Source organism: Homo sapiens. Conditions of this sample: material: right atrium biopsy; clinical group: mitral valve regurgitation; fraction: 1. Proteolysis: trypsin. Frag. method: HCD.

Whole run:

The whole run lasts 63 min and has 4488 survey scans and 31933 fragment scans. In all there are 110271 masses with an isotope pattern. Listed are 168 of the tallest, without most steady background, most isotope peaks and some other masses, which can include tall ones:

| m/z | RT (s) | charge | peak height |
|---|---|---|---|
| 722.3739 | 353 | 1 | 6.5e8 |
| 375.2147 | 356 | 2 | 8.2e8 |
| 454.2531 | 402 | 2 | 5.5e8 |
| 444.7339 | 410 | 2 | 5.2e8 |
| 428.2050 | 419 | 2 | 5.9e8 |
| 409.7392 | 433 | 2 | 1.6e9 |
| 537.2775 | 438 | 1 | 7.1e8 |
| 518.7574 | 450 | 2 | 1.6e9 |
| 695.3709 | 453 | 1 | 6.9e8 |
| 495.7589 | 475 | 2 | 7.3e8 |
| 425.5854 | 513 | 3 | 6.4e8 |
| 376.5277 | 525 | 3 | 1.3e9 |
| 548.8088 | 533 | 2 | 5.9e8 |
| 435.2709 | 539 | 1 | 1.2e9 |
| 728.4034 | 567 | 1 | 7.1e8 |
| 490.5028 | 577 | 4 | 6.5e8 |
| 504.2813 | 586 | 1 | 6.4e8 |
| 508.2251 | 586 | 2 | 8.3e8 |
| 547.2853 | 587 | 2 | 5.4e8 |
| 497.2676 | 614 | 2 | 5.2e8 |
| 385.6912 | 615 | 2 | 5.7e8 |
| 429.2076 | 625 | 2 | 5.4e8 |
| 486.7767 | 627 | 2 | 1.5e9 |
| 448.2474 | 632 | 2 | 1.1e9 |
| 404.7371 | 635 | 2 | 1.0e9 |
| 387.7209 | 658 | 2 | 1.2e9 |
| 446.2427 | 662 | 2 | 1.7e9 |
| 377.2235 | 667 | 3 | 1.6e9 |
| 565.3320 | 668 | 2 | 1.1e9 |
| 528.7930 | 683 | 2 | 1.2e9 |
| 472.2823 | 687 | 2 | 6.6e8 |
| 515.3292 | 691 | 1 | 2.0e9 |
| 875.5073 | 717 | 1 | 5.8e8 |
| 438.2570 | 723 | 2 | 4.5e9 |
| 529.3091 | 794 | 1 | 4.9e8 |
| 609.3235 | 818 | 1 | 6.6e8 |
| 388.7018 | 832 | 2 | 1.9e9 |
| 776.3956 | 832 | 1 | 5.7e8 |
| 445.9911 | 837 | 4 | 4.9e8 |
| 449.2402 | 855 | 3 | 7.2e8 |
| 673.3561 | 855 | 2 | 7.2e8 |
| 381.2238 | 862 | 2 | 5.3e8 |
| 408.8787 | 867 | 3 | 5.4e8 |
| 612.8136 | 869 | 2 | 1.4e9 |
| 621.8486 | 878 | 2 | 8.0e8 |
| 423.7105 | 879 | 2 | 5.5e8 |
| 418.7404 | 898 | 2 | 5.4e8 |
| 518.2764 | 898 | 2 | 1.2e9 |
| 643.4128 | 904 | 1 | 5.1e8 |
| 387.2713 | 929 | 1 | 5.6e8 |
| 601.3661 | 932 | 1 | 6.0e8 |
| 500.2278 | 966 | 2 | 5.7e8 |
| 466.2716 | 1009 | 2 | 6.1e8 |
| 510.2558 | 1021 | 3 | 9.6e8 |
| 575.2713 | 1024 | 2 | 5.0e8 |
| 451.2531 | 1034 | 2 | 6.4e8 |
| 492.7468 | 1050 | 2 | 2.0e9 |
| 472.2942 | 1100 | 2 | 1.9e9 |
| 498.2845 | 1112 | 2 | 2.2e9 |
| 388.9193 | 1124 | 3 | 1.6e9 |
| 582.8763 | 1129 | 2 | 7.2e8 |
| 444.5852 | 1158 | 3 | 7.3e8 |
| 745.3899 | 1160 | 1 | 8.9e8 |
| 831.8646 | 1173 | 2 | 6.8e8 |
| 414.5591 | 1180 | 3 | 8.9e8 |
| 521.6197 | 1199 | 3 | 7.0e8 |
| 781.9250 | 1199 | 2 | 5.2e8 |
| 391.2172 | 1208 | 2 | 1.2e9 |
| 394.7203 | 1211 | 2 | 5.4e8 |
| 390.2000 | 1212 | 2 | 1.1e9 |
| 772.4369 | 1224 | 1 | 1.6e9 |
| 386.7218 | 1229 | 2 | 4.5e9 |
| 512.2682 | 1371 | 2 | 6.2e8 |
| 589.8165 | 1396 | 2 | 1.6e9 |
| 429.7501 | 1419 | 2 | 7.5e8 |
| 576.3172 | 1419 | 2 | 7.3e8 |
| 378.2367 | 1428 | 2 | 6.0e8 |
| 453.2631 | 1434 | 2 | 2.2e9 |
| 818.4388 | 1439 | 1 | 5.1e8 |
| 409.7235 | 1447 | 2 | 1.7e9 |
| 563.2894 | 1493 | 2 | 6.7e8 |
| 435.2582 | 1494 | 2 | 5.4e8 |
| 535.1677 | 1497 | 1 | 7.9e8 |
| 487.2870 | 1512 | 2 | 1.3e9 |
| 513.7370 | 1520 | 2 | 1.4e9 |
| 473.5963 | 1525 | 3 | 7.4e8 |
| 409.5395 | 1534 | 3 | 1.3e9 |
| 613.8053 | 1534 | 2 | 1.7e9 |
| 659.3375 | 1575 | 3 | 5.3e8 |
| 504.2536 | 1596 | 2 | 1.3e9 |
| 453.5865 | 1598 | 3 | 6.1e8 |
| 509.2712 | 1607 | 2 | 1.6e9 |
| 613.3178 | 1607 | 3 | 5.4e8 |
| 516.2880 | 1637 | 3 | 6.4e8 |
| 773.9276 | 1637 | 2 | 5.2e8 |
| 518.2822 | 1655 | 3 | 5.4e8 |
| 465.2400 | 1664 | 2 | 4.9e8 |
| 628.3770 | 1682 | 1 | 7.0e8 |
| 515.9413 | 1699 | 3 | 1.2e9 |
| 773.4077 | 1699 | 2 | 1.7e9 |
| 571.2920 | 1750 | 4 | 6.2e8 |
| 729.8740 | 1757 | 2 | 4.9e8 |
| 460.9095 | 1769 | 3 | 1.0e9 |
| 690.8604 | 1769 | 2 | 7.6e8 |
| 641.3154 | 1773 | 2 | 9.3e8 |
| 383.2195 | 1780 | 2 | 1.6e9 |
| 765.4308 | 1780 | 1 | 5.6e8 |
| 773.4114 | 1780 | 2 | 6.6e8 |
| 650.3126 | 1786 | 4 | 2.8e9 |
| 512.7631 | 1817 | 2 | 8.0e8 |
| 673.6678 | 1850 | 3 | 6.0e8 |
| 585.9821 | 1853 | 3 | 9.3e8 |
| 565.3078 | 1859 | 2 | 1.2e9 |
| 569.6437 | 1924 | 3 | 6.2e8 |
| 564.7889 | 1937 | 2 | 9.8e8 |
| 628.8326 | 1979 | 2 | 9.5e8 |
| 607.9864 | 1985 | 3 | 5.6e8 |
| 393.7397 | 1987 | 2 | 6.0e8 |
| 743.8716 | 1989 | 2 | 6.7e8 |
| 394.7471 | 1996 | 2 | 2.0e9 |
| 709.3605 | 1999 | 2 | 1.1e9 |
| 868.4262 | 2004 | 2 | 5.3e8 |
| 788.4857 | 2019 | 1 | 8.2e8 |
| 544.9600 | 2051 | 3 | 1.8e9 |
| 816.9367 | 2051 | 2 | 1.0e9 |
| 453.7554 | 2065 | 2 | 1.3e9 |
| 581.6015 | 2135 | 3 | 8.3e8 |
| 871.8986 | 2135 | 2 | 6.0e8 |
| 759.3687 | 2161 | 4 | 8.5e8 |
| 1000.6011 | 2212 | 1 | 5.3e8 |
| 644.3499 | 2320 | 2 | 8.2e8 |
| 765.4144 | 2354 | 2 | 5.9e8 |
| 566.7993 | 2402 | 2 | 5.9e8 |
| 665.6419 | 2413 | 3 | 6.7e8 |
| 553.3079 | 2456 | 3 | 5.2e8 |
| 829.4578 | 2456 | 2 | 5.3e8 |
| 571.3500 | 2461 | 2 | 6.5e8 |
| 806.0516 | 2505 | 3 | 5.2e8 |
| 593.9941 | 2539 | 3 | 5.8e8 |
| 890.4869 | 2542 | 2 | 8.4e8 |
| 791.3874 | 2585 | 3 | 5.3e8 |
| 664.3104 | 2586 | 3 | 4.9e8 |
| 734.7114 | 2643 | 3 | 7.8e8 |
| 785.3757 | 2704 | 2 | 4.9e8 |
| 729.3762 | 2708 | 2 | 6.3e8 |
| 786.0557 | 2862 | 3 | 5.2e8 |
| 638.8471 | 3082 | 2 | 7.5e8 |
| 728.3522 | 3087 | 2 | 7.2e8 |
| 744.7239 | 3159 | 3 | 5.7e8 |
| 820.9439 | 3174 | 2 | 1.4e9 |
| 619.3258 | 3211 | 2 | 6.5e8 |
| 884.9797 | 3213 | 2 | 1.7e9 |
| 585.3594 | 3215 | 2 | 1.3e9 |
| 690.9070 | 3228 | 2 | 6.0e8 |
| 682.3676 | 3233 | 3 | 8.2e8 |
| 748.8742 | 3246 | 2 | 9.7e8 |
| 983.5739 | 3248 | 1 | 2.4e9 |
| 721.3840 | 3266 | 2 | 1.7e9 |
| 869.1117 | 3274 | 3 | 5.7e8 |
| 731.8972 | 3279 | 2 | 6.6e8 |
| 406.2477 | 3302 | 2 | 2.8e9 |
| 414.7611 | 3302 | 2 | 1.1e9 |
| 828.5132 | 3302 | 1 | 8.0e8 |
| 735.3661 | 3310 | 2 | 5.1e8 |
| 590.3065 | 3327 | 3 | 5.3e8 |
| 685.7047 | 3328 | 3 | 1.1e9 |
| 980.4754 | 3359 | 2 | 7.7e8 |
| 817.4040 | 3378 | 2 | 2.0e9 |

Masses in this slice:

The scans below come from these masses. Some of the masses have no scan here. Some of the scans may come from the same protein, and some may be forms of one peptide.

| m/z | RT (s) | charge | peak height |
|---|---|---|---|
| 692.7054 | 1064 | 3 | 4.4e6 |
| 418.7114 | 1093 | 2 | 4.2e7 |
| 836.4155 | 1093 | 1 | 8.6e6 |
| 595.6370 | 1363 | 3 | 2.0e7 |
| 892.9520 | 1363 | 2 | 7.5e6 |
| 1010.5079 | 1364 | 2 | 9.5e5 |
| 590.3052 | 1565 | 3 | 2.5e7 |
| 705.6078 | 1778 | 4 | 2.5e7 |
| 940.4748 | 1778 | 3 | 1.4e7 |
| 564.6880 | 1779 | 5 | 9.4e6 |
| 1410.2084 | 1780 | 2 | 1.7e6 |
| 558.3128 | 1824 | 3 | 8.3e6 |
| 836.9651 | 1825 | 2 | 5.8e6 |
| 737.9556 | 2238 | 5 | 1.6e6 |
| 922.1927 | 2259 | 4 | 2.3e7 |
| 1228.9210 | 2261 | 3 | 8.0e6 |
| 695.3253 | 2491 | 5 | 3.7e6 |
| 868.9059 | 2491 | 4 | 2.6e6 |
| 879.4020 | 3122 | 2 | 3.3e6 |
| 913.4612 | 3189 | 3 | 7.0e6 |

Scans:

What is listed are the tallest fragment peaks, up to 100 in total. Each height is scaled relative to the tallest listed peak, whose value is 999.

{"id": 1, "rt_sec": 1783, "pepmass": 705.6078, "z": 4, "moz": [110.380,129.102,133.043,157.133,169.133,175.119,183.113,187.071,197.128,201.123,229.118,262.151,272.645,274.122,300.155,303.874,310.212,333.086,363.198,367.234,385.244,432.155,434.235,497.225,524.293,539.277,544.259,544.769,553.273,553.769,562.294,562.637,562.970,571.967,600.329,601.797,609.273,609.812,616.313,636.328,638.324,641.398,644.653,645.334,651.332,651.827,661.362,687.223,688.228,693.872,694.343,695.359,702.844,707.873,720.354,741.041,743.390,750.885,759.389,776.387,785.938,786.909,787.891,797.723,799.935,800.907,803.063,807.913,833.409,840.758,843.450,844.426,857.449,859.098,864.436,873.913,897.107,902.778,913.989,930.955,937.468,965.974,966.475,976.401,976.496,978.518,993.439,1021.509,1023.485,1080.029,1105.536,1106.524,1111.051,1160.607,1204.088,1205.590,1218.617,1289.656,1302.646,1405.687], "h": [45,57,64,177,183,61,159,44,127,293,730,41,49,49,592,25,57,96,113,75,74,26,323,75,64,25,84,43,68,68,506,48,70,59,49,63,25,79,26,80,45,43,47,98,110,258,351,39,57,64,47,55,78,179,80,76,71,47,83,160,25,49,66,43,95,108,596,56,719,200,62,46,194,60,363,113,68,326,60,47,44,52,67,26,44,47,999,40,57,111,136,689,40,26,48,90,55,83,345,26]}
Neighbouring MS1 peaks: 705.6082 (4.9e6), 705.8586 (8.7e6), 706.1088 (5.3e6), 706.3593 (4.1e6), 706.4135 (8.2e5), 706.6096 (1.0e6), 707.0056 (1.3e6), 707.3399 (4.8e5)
Annotated peaks:
175.119: y1+
262.151: y2+
363.198: y3+
434.235: y4+
562.294: y5+
661.362: y6+
776.387: y7+
833.409: y8+
993.439: y9+
497.225: y9++
1106.524: y10+
553.769: y10++
1205.590: y11+
1302.646: y12+
651.827: y12++
695.359: y19+++
1111.051: y20++
741.041: y20+++
1204.088: y22++
803.063: y22+++
840.758: y23+++
864.436: y24+++
902.778: y25+++
229.118: b2+
300.155: b3+
1021.509: b9+
759.389: b14++
807.913: b15++
857.449: b16++
571.967: b16+++
913.989: b17++
1080.029: b20++
720.354: b20+++
272.645: y5-H2O++
201.123: a2+
169.133: int(PV-CO)
187.071: int(DA)
197.128: int(PV)
274.122: int(LC(+57.02))
310.212: int(PVL)
333.086: int(C(+57.02)GD)
432.155: int(C(+57.02)GDV)
133.043: imm(C(cam))
First choice: LDAIGEHERPAAKEPVLC(+57.02)GDVQATSR
Conf.: almost certain, 99%
Alternative assignments: nothing close

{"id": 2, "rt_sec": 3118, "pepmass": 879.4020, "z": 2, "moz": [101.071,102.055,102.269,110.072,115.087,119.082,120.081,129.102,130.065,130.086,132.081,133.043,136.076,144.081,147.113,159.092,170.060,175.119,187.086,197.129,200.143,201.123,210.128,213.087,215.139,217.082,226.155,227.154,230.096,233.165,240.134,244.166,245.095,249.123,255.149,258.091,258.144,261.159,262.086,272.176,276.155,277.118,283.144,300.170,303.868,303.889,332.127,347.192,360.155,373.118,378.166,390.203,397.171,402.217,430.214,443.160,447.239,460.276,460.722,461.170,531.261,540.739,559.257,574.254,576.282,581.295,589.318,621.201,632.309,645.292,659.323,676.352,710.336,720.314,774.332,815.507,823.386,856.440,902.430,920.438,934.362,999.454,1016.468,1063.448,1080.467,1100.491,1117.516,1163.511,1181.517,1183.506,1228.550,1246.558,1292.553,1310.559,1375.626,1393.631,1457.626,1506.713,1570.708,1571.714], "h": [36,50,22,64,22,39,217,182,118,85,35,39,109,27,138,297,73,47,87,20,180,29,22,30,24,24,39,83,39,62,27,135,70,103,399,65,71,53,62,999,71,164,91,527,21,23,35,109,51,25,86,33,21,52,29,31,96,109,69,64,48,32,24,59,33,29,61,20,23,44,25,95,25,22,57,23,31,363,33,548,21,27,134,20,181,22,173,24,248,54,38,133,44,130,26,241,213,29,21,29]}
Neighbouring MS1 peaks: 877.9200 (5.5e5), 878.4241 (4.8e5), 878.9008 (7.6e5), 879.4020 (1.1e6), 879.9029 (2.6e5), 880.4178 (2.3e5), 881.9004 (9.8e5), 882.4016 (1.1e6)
Annotated peaks:
147.113: y1+
276.155: y2+
347.192: y3+
460.276: y4+
589.318: y5+
676.352: y6+
823.386: y7+
920.438: y8+
460.722: y8++
1080.467: y9+
540.739: y9++
1181.517: y10+
1310.559: y11+
1457.626: y12+
1570.708: y13+
300.170: b2+
447.239: b3+
576.282: b4+
129.102: y1-H2O+
130.086: y1-NH3+
258.144: y2-H2O+
856.440: y8-CH4SO+
902.430: y8-H2O+
1016.468: y9-CH4SO+
1117.516: y10-CH4SO+
1163.511: y10-H2O+
1246.558: y11-CH4SO+
1292.553: y11-H2O+
1393.631: y12-CH4SO+
720.314: y12-H2O++
1506.713: y13-CH4SO+
659.323: b5-H2O+
272.176: a2+
217.082: int(SE)
230.096: int(C(+57.02)P-CO)
233.165: int(LF-CO)
245.095: int(PM(+15.99))
249.123: int(FE-CO)
258.091: int(C(+57.02)P)
261.159: int(LF)
262.086: int(TC(+57.02))
277.118: int(FE)
332.127: int(PM(+15.99)S)
360.155: int(FET-H2O)
378.166: int(FET)
390.203: int(LFE)
461.170: int(PM(+15.99)SE)
574.254: int(PM(+15.99)SEL)
645.292: int(PM(+15.99)SELA)
102.055: imm(E)
120.081: imm(F)
133.043: imm(C(cam))
159.092: imm(W)
1571.714: y13+ isotope
First choice: WLFETC(+57.02)PM(+15.99)SELAEK selected as M+1
Conf.: almost certain, 99%
Alternative assignments: nothing close

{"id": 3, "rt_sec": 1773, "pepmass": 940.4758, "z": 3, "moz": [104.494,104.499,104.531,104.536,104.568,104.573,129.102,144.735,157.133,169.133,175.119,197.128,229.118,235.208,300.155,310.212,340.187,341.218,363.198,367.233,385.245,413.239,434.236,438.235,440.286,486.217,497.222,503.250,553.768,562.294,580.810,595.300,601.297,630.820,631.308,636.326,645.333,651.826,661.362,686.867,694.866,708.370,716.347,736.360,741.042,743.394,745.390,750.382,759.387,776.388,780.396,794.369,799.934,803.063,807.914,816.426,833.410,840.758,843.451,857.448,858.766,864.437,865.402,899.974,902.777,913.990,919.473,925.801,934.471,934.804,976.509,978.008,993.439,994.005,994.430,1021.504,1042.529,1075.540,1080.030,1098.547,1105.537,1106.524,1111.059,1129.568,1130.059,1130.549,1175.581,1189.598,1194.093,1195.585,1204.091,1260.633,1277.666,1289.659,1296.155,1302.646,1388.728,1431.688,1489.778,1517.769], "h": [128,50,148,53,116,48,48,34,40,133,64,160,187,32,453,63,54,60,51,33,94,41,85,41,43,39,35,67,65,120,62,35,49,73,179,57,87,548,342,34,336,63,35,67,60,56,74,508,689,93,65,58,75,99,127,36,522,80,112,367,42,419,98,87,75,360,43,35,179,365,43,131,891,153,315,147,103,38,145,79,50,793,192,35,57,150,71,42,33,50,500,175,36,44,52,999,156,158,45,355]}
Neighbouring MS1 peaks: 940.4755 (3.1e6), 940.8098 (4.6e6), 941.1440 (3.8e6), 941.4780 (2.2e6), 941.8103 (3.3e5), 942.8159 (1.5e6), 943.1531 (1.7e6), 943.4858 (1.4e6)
The same neutral mass as scan 1, in a different charge state and at about the same time. Recurring here: that scan's y10++, y12+, y12++, y20++, y22++, y23+++, y24+++ and y25+++.
Annotated peaks:
175.119: y1+
363.198: y3+
434.236: y4+
562.294: y5+
661.362: y6+
776.388: y7+
833.410: y8+
993.439: y9+
497.222: y9++
1106.524: y10+
553.768: y10++
1302.646: y12+
651.826: y12++
1431.688: y13+
716.347: y13++
780.396: y14++
978.008: y18++
1042.529: y19++
1111.059: y20++
1175.581: y21++
1204.091: y22++
840.758: y23+++
1296.155: y24++
864.437: y24+++
902.777: y25+++
229.118: b2+
300.155: b3+
413.239: b4+
736.360: b7+
865.402: b8+
1021.504: b9+
1189.598: b11+
595.300: b11++
1260.633: b12+
630.820: b12++
1388.728: b13+
694.866: b13++
1517.769: b14+
759.387: b14++
807.914: b15++
857.448: b16++
913.990: b17++
994.005: b18++
1080.030: b20++
1129.568: b21++
1195.585: y22-NH3++
750.382: b14-H2O++
385.245: a4+
708.370: a7+
1489.778: a14+
934.471: prec-H2O+++
934.804: prec-NH3+++
169.133: int(PV-CO)
197.128: int(PV)
310.212: int(PVL)
First choice: LDAIGEHERPAAKEPVLC(+57.02)GDVQATSR
Conf.: almost certain, 99%
Alternative assignments: nothing close

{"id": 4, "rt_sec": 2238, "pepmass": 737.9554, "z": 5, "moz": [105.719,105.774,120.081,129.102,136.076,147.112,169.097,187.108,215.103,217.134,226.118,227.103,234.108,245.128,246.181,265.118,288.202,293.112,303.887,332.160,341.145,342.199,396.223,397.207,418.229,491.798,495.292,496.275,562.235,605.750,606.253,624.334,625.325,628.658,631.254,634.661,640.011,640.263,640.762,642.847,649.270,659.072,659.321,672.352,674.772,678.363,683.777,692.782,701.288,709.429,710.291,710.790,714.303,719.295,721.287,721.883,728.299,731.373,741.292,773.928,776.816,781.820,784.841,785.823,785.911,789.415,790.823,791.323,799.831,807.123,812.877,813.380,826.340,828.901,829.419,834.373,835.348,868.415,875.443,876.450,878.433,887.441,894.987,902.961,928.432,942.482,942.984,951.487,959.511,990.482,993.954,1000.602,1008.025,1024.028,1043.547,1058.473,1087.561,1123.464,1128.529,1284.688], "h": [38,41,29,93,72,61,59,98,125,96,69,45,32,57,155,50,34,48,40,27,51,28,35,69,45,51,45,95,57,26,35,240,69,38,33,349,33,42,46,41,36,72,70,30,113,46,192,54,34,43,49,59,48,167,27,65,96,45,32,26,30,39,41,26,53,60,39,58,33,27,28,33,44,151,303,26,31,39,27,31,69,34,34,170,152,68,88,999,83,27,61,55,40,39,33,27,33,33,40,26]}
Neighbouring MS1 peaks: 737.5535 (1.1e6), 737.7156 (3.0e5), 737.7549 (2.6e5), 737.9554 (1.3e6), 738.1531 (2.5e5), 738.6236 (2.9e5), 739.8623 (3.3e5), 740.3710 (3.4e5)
Annotated peaks:
147.112: y1+
246.181: y2+
418.229: y4+
1284.688: y11+
642.847: y11++
678.363: y12++
721.883: y13++
785.911: y14++
902.961: y16++
951.487: y17++
634.661: y17+++
1008.025: y18++
672.352: y18+++
1043.547: y19++
215.103: b2+
799.831: b16++
835.348: b17++
129.102: y1-H2O+
942.482: y17-H2O++
790.823: b16-H2O++
791.323: b16-NH3++
826.340: b17-H2O++
187.108: a2+
169.097: int(AP)
217.134: int(PF-CO)
226.118: int(PQ)
245.128: int(PF)
332.160: int(PFS)
341.145: int(DPQ)
120.081: imm(F)
942.984: y17-H2O++ isotope
First choice: VDPQDGEGHLSSDSSSALPFSQSAPQRDELKGDVK selected as M+2
Conf.: highly likely, 90%
Alternative assignments: nothing close

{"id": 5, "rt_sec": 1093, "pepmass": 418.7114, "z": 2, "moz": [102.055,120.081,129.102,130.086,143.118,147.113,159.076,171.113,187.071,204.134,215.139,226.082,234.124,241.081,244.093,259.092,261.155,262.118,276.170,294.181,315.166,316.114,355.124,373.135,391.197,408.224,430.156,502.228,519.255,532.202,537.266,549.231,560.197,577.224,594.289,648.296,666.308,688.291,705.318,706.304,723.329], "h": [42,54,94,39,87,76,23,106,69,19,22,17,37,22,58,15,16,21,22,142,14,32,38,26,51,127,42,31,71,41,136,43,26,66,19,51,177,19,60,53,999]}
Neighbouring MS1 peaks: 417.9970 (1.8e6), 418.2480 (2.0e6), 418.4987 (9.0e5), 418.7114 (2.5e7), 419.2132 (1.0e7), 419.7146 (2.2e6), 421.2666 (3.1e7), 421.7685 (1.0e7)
Annotated peaks:
147.113: y1+
261.155: y2+
408.224: y3+
594.289: y5+
723.329: y6+
129.102: y1-H2O+
130.086: y1-NH3+
391.197: y3-NH3+
705.318: y6-H2O+
706.304: y6-NH3+
215.139: a2+
159.076: int(DA-CO)
187.071: int(DA)
234.124: int(FN-CO)
262.118: int(FN)
316.114: int(EDA)
102.055: imm(E)
120.081: imm(F)
First choice: LEDAFNK
Conf.: highly likely, 90%
Alternative assignments: nothing close

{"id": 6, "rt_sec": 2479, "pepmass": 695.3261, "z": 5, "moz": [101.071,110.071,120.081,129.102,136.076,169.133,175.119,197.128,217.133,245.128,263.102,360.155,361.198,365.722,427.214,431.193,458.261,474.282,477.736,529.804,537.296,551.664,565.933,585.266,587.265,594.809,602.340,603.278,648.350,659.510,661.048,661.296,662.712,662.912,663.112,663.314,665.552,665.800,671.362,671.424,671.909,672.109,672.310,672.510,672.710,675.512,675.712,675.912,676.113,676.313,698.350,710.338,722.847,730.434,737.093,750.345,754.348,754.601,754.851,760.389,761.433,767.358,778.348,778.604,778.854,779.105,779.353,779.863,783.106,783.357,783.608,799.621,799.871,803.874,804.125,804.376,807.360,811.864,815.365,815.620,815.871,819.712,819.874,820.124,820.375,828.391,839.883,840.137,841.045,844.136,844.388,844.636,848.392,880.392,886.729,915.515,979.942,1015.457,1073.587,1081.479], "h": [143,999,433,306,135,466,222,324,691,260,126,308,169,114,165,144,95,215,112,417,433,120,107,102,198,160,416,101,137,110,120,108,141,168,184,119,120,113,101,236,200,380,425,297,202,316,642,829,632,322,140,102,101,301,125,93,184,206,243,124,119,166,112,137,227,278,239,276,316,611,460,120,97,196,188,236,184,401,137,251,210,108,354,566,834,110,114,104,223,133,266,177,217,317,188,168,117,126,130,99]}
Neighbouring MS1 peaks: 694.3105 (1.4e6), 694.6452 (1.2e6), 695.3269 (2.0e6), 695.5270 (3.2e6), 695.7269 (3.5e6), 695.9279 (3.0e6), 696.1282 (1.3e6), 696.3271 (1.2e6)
Annotated peaks:
175.119: y1+
361.198: y2+
474.282: y3+
602.340: y4+
730.434: y5+
365.722: y5++
915.515: y7+
458.261: y7++
1073.587: y9+
537.296: y9++
594.809: y10++
783.357: y13++
811.864: y14++
880.392: y15++
587.265: y15+++
979.942: y17++
1015.457: y18++
778.348: y21+++
807.360: y22+++
841.045: y23+++
886.729: y24+++
675.512: y31^5
197.128: b2+
779.863: y14-CH4SO++
848.392: y15-CH4SO++
169.133: a2+
360.155: int(PFD)
431.193: int(PFDA)
603.278: int(PFDAAT)
101.071: imm(Q)
110.071: imm(H)
120.081: imm(F)
675.712: y31^5 isotope
675.912: y31^5 2nd isotope
676.113: y31^5 3rd isotope
First choice: VPFDAATLHTSTAMAAQHGM(+15.99)DDDGTGQKQIWR
Conf.: almost certain, 99%
Alternative assignments: nothing close

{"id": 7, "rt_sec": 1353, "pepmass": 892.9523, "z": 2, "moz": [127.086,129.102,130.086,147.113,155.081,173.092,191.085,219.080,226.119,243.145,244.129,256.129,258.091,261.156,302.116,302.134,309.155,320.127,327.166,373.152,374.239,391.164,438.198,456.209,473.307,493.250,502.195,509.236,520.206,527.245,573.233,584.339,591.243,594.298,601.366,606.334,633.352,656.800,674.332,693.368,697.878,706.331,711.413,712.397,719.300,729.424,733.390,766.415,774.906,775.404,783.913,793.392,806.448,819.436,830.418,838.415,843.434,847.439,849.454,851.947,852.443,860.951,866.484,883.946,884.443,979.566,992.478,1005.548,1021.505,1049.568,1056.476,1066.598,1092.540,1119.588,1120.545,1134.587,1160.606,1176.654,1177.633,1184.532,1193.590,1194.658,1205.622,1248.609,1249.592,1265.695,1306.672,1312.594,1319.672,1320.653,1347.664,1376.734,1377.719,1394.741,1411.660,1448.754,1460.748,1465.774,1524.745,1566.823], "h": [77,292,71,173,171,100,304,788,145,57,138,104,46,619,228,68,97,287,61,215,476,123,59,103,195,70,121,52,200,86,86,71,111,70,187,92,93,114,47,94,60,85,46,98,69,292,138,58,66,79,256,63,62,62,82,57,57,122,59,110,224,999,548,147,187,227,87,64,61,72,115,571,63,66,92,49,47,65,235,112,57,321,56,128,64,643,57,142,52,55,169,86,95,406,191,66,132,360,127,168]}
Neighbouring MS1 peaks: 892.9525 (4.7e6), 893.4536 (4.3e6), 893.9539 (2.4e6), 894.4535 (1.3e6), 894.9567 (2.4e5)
Annotated peaks:
147.113: y1+
261.156: y2+
374.239: y3+
473.307: y4+
601.366: y5+
729.424: y6+
866.484: y7+
979.566: y8+
1066.598: y9+
1194.658: y10+
1265.695: y11+
633.352: y11++
1394.741: y12+
697.878: y12++
1465.774: y13+
733.390: y13++
1566.823: y14+
783.913: y14++
819.436: y15++
219.080: b2+
320.127: b3+
391.164: b4+
520.206: b5+
591.243: b6+
719.300: b7+
1056.476: b10+
1184.532: b11+
1312.594: b12+
656.800: b12++
1411.660: b13+
706.331: b13++
1524.745: b14+
129.102: y1-H2O+
130.086: y1-NH3+
243.145: y2-H2O+
244.129: y2-NH3+
584.339: y5-NH3+
712.397: y6-NH3+
849.454: y7-NH3+
1049.568: y9-NH3+
1176.654: y10-H2O+
1177.633: y10-NH3+
1376.734: y12-H2O+
1377.719: y12-NH3+
1448.754: y13-NH3+
774.906: y14-H2O++
775.404: y14-NH3++
155.081: b2-CH4SO+
256.129: b3-CH4SO+
302.116: b3-H2O+
327.166: b4-CH4SO+
373.152: b4-H2O+
456.209: b5-CH4SO+
502.195: b5-H2O+
527.245: b6-CH4SO+
573.233: b6-H2O+
992.478: b10-CH4SO+
1347.664: b13-CH4SO+
1460.748: b14-CH4SO+
191.085: a2+
860.951: prec-CH4SO++
883.946: prec-H2O++
884.443: prec-NH3++
173.092: int(AT)
302.134: int(TAE)
493.250: int(HQQV)
First choice: M(+15.99)ATAEAQSLHQQVLNK
Conf.: almost certain, 99%
Alternative assignments: nothing close

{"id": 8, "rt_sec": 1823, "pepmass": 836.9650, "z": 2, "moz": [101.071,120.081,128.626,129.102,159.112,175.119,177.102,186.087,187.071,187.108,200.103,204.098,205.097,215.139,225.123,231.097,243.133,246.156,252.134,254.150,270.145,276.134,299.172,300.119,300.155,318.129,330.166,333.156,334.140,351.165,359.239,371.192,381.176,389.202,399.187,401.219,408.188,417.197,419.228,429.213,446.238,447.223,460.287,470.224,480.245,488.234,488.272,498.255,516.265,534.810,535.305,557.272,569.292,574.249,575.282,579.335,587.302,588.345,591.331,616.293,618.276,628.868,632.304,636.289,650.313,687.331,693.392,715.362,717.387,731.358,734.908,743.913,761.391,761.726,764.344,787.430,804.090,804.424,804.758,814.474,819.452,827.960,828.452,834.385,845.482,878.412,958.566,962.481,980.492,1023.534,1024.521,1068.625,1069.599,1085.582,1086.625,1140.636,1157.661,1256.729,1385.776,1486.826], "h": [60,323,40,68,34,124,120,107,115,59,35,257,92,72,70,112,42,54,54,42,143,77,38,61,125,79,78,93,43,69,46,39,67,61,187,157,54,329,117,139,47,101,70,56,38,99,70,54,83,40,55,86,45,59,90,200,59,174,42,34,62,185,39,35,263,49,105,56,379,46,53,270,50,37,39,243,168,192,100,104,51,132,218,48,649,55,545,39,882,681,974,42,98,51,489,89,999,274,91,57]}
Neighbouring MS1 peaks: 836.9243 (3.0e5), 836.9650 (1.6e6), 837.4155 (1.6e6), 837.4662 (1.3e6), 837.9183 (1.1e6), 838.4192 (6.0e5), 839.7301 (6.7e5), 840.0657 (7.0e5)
Annotated peaks:
175.119: y1+
246.156: y2+
359.239: y3+
460.287: y4+
588.345: y5+
717.387: y6+
845.482: y7+
958.566: y8+
1086.625: y9+
1157.661: y10+
579.335: y10++
1256.729: y11+
628.868: y11++
1385.776: y12+
693.392: y12++
1486.826: y13+
743.913: y13++
787.430: y14++
187.108: b2+
417.197: b4+
516.265: b5+
587.302: b6+
715.362: b7+
828.452: b8+
1085.582: b10+
1069.599: y9-NH3+
534.810: y9-H2O++
535.305: y9-NH3++
1140.636: y10-NH3+
734.908: y13-H2O++
270.145: b3-H2O+
399.187: b4-H2O+
498.255: b5-H2O+
569.292: b6-H2O+
159.112: a2+
389.202: a4+
488.272: a5+
827.960: prec-H2O++
200.103: int(AQ)
215.139: int(TL)
231.097: int(TE)
299.172: int(VAQ)
300.119: int(STE-H2O)
300.155: int(EVA)
318.129: int(STE)
330.166: int(TEV)
101.071: imm(Q)
First choice: VSTEVAQLKEQTLAR
Conf.: almost certain, 99%
Alternative assignments: nothing close

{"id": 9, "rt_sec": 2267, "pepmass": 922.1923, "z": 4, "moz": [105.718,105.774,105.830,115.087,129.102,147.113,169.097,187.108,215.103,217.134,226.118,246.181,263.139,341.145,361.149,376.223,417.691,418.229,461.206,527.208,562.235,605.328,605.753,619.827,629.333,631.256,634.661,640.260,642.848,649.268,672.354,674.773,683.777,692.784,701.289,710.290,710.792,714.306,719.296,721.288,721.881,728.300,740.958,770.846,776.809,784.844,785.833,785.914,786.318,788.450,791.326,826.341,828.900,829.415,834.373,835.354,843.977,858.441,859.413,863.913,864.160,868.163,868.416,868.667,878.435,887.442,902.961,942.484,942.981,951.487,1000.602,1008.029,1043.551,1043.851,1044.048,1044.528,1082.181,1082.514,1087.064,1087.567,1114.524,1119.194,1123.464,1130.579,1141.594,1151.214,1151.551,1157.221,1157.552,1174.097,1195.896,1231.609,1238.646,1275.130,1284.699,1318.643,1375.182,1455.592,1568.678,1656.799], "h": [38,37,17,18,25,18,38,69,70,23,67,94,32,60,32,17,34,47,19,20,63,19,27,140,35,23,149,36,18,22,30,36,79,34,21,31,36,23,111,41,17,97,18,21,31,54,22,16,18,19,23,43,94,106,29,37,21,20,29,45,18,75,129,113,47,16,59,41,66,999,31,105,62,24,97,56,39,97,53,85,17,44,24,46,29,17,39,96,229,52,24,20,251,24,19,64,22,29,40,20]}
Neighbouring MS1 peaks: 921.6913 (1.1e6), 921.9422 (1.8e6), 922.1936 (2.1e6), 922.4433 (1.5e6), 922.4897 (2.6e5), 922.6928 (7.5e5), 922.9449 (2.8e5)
Annotated peaks:
147.113: y1+
246.181: y2+
418.229: y4+
788.450: y7+
1284.699: y11+
642.848: y11++
721.881: y13++
785.914: y14++
902.961: y16++
951.487: y17++
634.661: y17+++
1008.029: y18++
672.354: y18+++
1043.551: y19++
1087.064: y20++
1130.579: y21++
1174.097: y22++
1231.609: y23++
1275.130: y24++
1318.643: y25++
1375.182: y26++
1082.181: y31+++
1157.221: y33+++
868.163: y33++++
215.103: b2+
835.354: b17++
129.102: y1-H2O+
942.484: y17-H2O++
942.981: y17-NH3++
826.341: b17-H2O++
187.108: a2+
169.097: int(AP)
226.118: int(PQ)
341.145: int(DPQ)
527.208: int(PQDGE)
868.416: y33++++ isotope
868.667: y33++++ 2nd isotope
1044.048: y19++ isotope
1082.514: y31+++ isotope
1087.567: y20++ isotope
1157.552: y33+++ isotope
First choice: VDPQDGEGHLSSDSSSALPFSQSAPQRDELKGDVK selected as M+2
Conf.: almost certain, 99%
Alternative assignments: nothing close

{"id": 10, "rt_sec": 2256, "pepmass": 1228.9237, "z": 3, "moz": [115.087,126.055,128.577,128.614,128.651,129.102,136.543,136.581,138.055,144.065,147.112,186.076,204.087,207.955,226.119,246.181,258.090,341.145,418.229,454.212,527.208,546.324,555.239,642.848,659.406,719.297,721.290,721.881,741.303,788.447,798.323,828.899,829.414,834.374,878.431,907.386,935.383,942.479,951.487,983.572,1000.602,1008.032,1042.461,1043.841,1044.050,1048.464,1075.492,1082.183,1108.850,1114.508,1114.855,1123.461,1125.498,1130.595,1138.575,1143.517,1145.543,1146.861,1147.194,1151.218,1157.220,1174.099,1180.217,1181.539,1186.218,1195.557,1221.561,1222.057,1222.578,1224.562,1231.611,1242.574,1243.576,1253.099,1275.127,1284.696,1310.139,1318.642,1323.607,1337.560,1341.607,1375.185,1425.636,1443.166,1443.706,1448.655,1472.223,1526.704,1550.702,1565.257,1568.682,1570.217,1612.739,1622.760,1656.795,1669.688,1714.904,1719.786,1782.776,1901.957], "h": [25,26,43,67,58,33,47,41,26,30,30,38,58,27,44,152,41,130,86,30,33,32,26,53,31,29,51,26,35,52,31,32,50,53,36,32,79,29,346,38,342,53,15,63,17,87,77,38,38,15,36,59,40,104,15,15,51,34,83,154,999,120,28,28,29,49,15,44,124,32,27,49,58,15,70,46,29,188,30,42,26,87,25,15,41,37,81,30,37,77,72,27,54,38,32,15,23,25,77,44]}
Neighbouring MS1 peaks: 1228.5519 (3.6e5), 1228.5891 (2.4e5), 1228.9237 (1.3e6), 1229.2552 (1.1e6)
Annotated peaks:
147.112: y1+
246.181: y2+
418.229: y4+
546.324: y5+
659.406: y6+
788.447: y7+
1284.696: y11+
642.848: y11++
721.881: y13++
1901.957: y17+
951.487: y17++
1008.032: y18++
1174.099: y22++
1231.611: y23++
1275.127: y24++
1318.642: y25++
1375.185: y26++
1443.706: y27++
1472.223: y28++
1565.257: y30++
1622.760: y31++
1157.220: y33+++
1195.557: y34+++
555.239: b5+
741.303: b7+
798.323: b8+
935.383: b9+
1048.464: b10+
1337.560: b13+
1669.688: b17+
1782.776: b18+
1448.655: b28++
1719.786: b33++
129.102: y1-H2O+
942.479: y17-H2O++
1310.139: y25-NH3++
907.386: a9+
1222.578: prec-H2O+++
341.145: int(DPQ)
527.208: int(PQDGE)
First choice: VDPQDGEGHLSSDSSSALPFSQSAPQRDELKGDVK selected as M+1
Conf.: almost certain, 99%
Alternative assignments: nothing close

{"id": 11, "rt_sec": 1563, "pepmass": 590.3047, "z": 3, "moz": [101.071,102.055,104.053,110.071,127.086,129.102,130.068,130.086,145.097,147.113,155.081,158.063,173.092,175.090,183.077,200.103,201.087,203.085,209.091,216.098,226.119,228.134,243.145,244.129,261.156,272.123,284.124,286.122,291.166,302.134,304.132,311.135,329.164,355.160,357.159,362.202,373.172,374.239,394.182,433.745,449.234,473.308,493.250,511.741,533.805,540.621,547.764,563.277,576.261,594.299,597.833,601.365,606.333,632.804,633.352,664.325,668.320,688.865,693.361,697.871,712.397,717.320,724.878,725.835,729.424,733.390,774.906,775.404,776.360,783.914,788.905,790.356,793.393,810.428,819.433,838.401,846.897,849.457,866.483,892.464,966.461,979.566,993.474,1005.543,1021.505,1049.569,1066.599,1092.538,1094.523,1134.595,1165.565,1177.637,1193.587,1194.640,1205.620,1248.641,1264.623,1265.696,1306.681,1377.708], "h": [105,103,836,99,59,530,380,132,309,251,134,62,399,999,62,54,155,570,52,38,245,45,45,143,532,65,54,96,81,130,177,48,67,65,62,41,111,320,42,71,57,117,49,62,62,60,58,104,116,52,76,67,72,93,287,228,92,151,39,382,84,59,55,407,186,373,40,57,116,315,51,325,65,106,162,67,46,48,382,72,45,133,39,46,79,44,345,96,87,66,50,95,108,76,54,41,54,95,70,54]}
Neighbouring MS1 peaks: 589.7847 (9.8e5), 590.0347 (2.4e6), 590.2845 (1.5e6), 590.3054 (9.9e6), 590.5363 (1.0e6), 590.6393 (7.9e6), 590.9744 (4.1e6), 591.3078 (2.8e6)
Relative to scan 7, the neutral mass is about 16.00 Da lighter. The peaks in common include scan 7's y8+, y9+, y11+, y11++, y12++, y13++, y14++ and y15++. Moved by the same mass: scan 7's b2+ to 203.085, b3+ to 304.132.
Annotated peaks:
147.113: y1+
261.156: y2+
374.239: y3+
473.308: y4+
601.365: y5+
729.424: y6+
866.483: y7+
433.745: y7++
979.566: y8+
1066.599: y9+
533.805: y9++
597.833: y10++
1265.696: y11+
633.352: y11++
697.871: y12++
733.390: y13++
783.914: y14++
819.433: y15++
203.085: b2+
304.132: b3+
129.102: y1-H2O+
130.086: y1-NH3+
243.145: y2-H2O+
244.129: y2-NH3+
712.397: y6-NH3+
849.457: y7-NH3+
1049.569: y9-NH3+
1177.637: y10-NH3+
1377.708: y12-NH3+
688.865: y12-H2O++
724.878: y13-NH3++
774.906: y14-H2O++
775.404: y14-NH3++
810.428: y15-H2O++
286.122: b3-H2O+
357.159: b4-H2O+
511.741: b10-H2O++
576.261: b11-NH3++
175.090: a2+
145.097: int(AT-CO)
155.081: int(AT-H2O)
173.092: int(AT)
183.077: int(AE-H2O)
200.103: int(AQ)
201.087: int(AE)
216.098: int(QS)
228.134: int(QV)
272.123: int(AEA)
284.124: int(TAE-H2O)
302.134: int(TAE)
373.172: int(ATAE)
394.182: int(HQQ)
493.250: int(HQQV)
101.071: imm(Q)
102.055: imm(E)
104.053: imm(M)
110.071: imm(H)
First choice: MATAEAQSLHQQVLNK
Conf.: almost certain, 99%
Alternative assignments: nothing close
Probably co-isolated: RHAEQERDELADEITNSASGK, 4+, precursor 589.78. Ions: y3+ 291.166, y4+ 362.202, y5+ 449.234, y6+ 563.277, y7+ 664.325

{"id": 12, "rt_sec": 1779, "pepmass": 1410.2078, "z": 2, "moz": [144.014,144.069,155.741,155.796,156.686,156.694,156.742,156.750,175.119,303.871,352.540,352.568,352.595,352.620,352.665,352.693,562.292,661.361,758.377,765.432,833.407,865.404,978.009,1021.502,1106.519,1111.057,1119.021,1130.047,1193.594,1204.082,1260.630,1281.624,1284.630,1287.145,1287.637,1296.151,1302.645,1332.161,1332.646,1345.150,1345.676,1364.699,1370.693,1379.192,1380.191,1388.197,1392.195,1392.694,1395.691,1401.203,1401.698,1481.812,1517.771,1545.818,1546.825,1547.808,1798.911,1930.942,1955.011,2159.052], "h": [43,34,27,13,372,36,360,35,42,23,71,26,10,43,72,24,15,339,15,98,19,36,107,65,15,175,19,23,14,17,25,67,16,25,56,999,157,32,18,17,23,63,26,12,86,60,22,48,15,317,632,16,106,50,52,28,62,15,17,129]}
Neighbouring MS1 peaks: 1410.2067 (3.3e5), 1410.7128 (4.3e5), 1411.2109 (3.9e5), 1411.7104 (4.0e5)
Same neutral mass as scan 1, in a different charge state and at about the same time. Recurring here: scan 1's y1+, y5+, y6+, y8+, y10+, y12+, y20++ and y22++.
Annotated peaks:
175.119: y1+
562.292: y5+
661.361: y6+
833.407: y8+
1106.519: y10+
1302.645: y12+
1798.911: y17+
1955.011: y18+
978.009: y18++
1111.057: y20++
1204.082: y22++
1296.151: y24++
865.404: b8+
1021.502: b9+
1260.630: b12+
1517.771: b14+
2159.052: b20+
1193.594: b22++
758.377: y7-H2O+
1284.630: y12-H2O+
1287.145: y24-H2O++
1287.637: y24-NH3++
1345.150: y25-NH3++
1401.203: prec-H2O++
1401.698: prec-NH3++
First choice: LDAIGEHERPAAKEPVLC(+57.02)GDVQATSR
Conf.: almost certain, 99%
Alternative assignments: nothing close

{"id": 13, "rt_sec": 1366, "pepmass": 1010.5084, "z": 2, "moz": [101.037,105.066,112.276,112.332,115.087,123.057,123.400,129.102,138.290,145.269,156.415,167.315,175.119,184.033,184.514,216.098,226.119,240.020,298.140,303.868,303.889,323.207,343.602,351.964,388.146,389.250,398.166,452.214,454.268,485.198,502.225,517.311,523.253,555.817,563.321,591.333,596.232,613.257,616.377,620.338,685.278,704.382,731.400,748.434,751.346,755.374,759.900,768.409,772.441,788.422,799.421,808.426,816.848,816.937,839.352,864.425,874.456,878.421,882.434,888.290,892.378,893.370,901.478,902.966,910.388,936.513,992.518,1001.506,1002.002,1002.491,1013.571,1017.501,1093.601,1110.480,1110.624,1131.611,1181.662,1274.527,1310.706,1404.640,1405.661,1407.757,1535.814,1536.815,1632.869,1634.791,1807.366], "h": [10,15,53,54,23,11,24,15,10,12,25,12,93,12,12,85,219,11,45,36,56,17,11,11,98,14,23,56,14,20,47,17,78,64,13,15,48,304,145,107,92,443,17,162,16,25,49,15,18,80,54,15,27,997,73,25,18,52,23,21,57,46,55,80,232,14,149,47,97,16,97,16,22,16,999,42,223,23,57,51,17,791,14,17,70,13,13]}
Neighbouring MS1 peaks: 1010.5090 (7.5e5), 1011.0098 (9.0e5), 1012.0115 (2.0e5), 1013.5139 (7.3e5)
Annotated peaks:
175.119: y1+
389.250: y3+
517.311: y4+
616.377: y5+
731.400: y6+
788.422: y7+
1013.571: y9+
1110.624: y10+
555.817: y10++
1181.662: y11+
591.333: y11++
1310.706: y12+
1407.757: y13+
704.382: y13++
1535.814: y14+
768.409: y14++
1632.869: y15+
816.937: y15++
874.456: y16++
902.966: y17++
216.098: b2+
388.146: b4+
485.198: b5+
613.257: b6+
839.352: b8+
910.388: b9+
1404.640: b14+
1093.601: y10-NH3+
759.900: y14-NH3++
808.426: y15-NH3++
596.232: b6-NH3+
892.378: b9-H2O+
893.370: b9-NH3+
1001.506: prec-H2O++
1002.002: prec-NH3++
226.119: int(PQ)
298.140: int(PEA)
323.207: int(PPK)
398.166: int(QGDP)
452.214: int(PQPE)
523.253: int(PQPEA)
620.338: int(PEAPPK)
1536.815: y14+ isotope
First choice: SQGDPQPEAPPKGDVQTIR
Conf.: almost certain, 99%
Alternative assignments: nothing close

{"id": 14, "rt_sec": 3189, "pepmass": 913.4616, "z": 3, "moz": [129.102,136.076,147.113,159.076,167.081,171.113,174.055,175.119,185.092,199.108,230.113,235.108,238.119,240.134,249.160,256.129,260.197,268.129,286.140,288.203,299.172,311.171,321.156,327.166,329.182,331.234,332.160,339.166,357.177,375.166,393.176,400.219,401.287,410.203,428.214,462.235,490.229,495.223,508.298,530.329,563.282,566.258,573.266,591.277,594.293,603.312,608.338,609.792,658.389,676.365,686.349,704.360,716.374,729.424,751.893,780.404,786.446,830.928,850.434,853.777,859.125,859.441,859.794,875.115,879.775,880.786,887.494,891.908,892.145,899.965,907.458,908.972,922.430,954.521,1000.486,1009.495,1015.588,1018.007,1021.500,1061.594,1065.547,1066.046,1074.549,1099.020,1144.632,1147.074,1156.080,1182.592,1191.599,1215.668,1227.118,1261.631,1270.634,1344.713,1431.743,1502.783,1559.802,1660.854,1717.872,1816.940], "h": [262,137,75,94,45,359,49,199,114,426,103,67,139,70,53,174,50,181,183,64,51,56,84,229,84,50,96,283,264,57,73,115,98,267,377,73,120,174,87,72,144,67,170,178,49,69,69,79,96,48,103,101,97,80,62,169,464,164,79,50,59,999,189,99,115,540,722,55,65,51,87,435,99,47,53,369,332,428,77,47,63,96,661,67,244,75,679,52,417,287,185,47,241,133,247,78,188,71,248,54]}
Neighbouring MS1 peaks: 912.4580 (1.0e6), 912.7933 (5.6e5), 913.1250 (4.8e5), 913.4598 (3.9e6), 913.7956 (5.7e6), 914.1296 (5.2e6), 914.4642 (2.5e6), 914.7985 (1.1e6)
Annotated peaks:
175.119: y1+
288.203: y2+
401.287: y3+
530.329: y4+
658.389: y5+
729.424: y6+
786.446: y7+
887.494: y8+
1015.588: y9+
508.298: y9++
1144.632: y10+
1215.668: y11+
608.338: y11++
1344.713: y12+
1431.743: y13+
716.374: y13++
1502.783: y14+
751.893: y14++
1559.802: y15+
780.404: y15++
1660.854: y16+
830.928: y16++
1717.872: y17+
859.441: y17++
1816.940: y18+
908.972: y18++
1018.007: y19++
1074.549: y20++
1156.080: y21++
1191.599: y22++
1227.118: y23++
1270.634: y24++
879.775: y25+++
199.108: b2+
286.140: b3+
357.177: b4+
428.214: b5+
591.277: b6+
704.360: b7+
922.430: b8+
1021.500: b9+
850.434: y17-H2O++
899.965: y18-H2O++
1009.495: y19-NH3++
1065.547: y20-H2O++
1066.046: y20-NH3++
1147.074: y21-H2O++
1182.592: y22-H2O++
1261.631: y24-H2O++
268.129: b3-H2O+
339.166: b4-H2O+
410.203: b5-H2O+
573.266: b6-H2O+
686.349: b7-H2O+
171.113: a2+
329.182: a4+
400.219: a5+
563.282: a6+
676.365: a7+
907.458: prec-H2O+++
159.076: int(SA)
167.081: int(PS-H2O)
185.092: int(PS)
230.113: int(SAA)
235.108: int(AY)
238.119: int(PSA-H2O)
256.129: int(PSA)
327.166: int(PSAA)
332.160: int(LW(+31.99))
375.166: int(W(+31.99)VG)
393.176: int(SAAY)
490.229: int(PSAAY)
495.223: int(YLW(+31.99))
566.258: int(AYLW(+31.99))
594.293: int(YLW(+31.99)V)
603.312: int(PSAAYL)
136.076: imm(Y)
First choice: TPSAAYLW(+31.99)VGTGASEAEKTGAQELLR
Conf.: highly likely, 90%
Alternative assignments: nothing close

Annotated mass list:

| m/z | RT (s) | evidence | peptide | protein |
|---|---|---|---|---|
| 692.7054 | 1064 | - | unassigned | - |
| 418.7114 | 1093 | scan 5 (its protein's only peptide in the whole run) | LEDAFNK | FILIP1L (rests on one peptide) |
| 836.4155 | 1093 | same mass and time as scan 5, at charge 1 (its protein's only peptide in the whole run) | LEDAFNK | FILIP1L (rests on one peptide) |
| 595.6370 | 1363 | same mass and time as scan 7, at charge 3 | M(+15.99)ATAEAQSLHQQVLNK | XIRP1 |
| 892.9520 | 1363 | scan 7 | M(+15.99)ATAEAQSLHQQVLNK | XIRP1 |
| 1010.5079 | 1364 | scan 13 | SQGDPQPEAPPKGDVQTIR | XIRP1 |
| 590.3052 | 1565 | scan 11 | MATAEAQSLHQQVLNK | XIRP1 |
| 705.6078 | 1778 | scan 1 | LDAIGEHERPAAKEPVLC(+57.02)GDVQATSR | XIRP1 |
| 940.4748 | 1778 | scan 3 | LDAIGEHERPAAKEPVLC(+57.02)GDVQATSR | XIRP1 |
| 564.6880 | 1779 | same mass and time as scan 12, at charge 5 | LDAIGEHERPAAKEPVLC(+57.02)GDVQATSR | XIRP1 |
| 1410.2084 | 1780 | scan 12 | LDAIGEHERPAAKEPVLC(+57.02)GDVQATSR | XIRP1 |
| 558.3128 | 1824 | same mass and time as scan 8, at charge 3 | VSTEVAQLKEQTLAR | XIRP1 |
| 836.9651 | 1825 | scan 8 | VSTEVAQLKEQTLAR | XIRP1 |
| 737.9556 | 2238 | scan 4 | VDPQDGEGHLSSDSSSALPFSQSAPQRDELKGDVK selected as M+2 | XIRP1 |
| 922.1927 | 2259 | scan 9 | VDPQDGEGHLSSDSSSALPFSQSAPQRDELKGDVK selected as M+2 | XIRP1 |
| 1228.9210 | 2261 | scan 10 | VDPQDGEGHLSSDSSSALPFSQSAPQRDELKGDVK selected as M+1 | XIRP1 |
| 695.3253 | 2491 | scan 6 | VPFDAATLHTSTAMAAQHGM(+15.99)DDDGTGQKQIWR | GSN |
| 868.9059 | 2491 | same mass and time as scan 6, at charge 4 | VPFDAATLHTSTAMAAQHGM(+15.99)DDDGTGQKQIWR | GSN |
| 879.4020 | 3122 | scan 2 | WLFETC(+57.02)PM(+15.99)SELAEK selected as M+1 | XIRP1 |
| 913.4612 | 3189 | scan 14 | TPSAAYLW(+31.99)VGTGASEAEKTGAQELLR | GSN |

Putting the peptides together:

- Scans 1, 2, 3, 4, 7, 8, 9, 10, 11, 12 and 13: 6 peptides of Xin actin-binding repeat-containing protein 1 (XIRP1, Q702N8). These scans cover residues 103-128, 405-439, 577-609, 1060-1075 and 1532-1546 of its 1843 residues.
- Scans 6 and 14: 2 peptides of Gelsolin (GSN, P06396). These scans cover residues 420-451 and 598-623 of its 782 residues.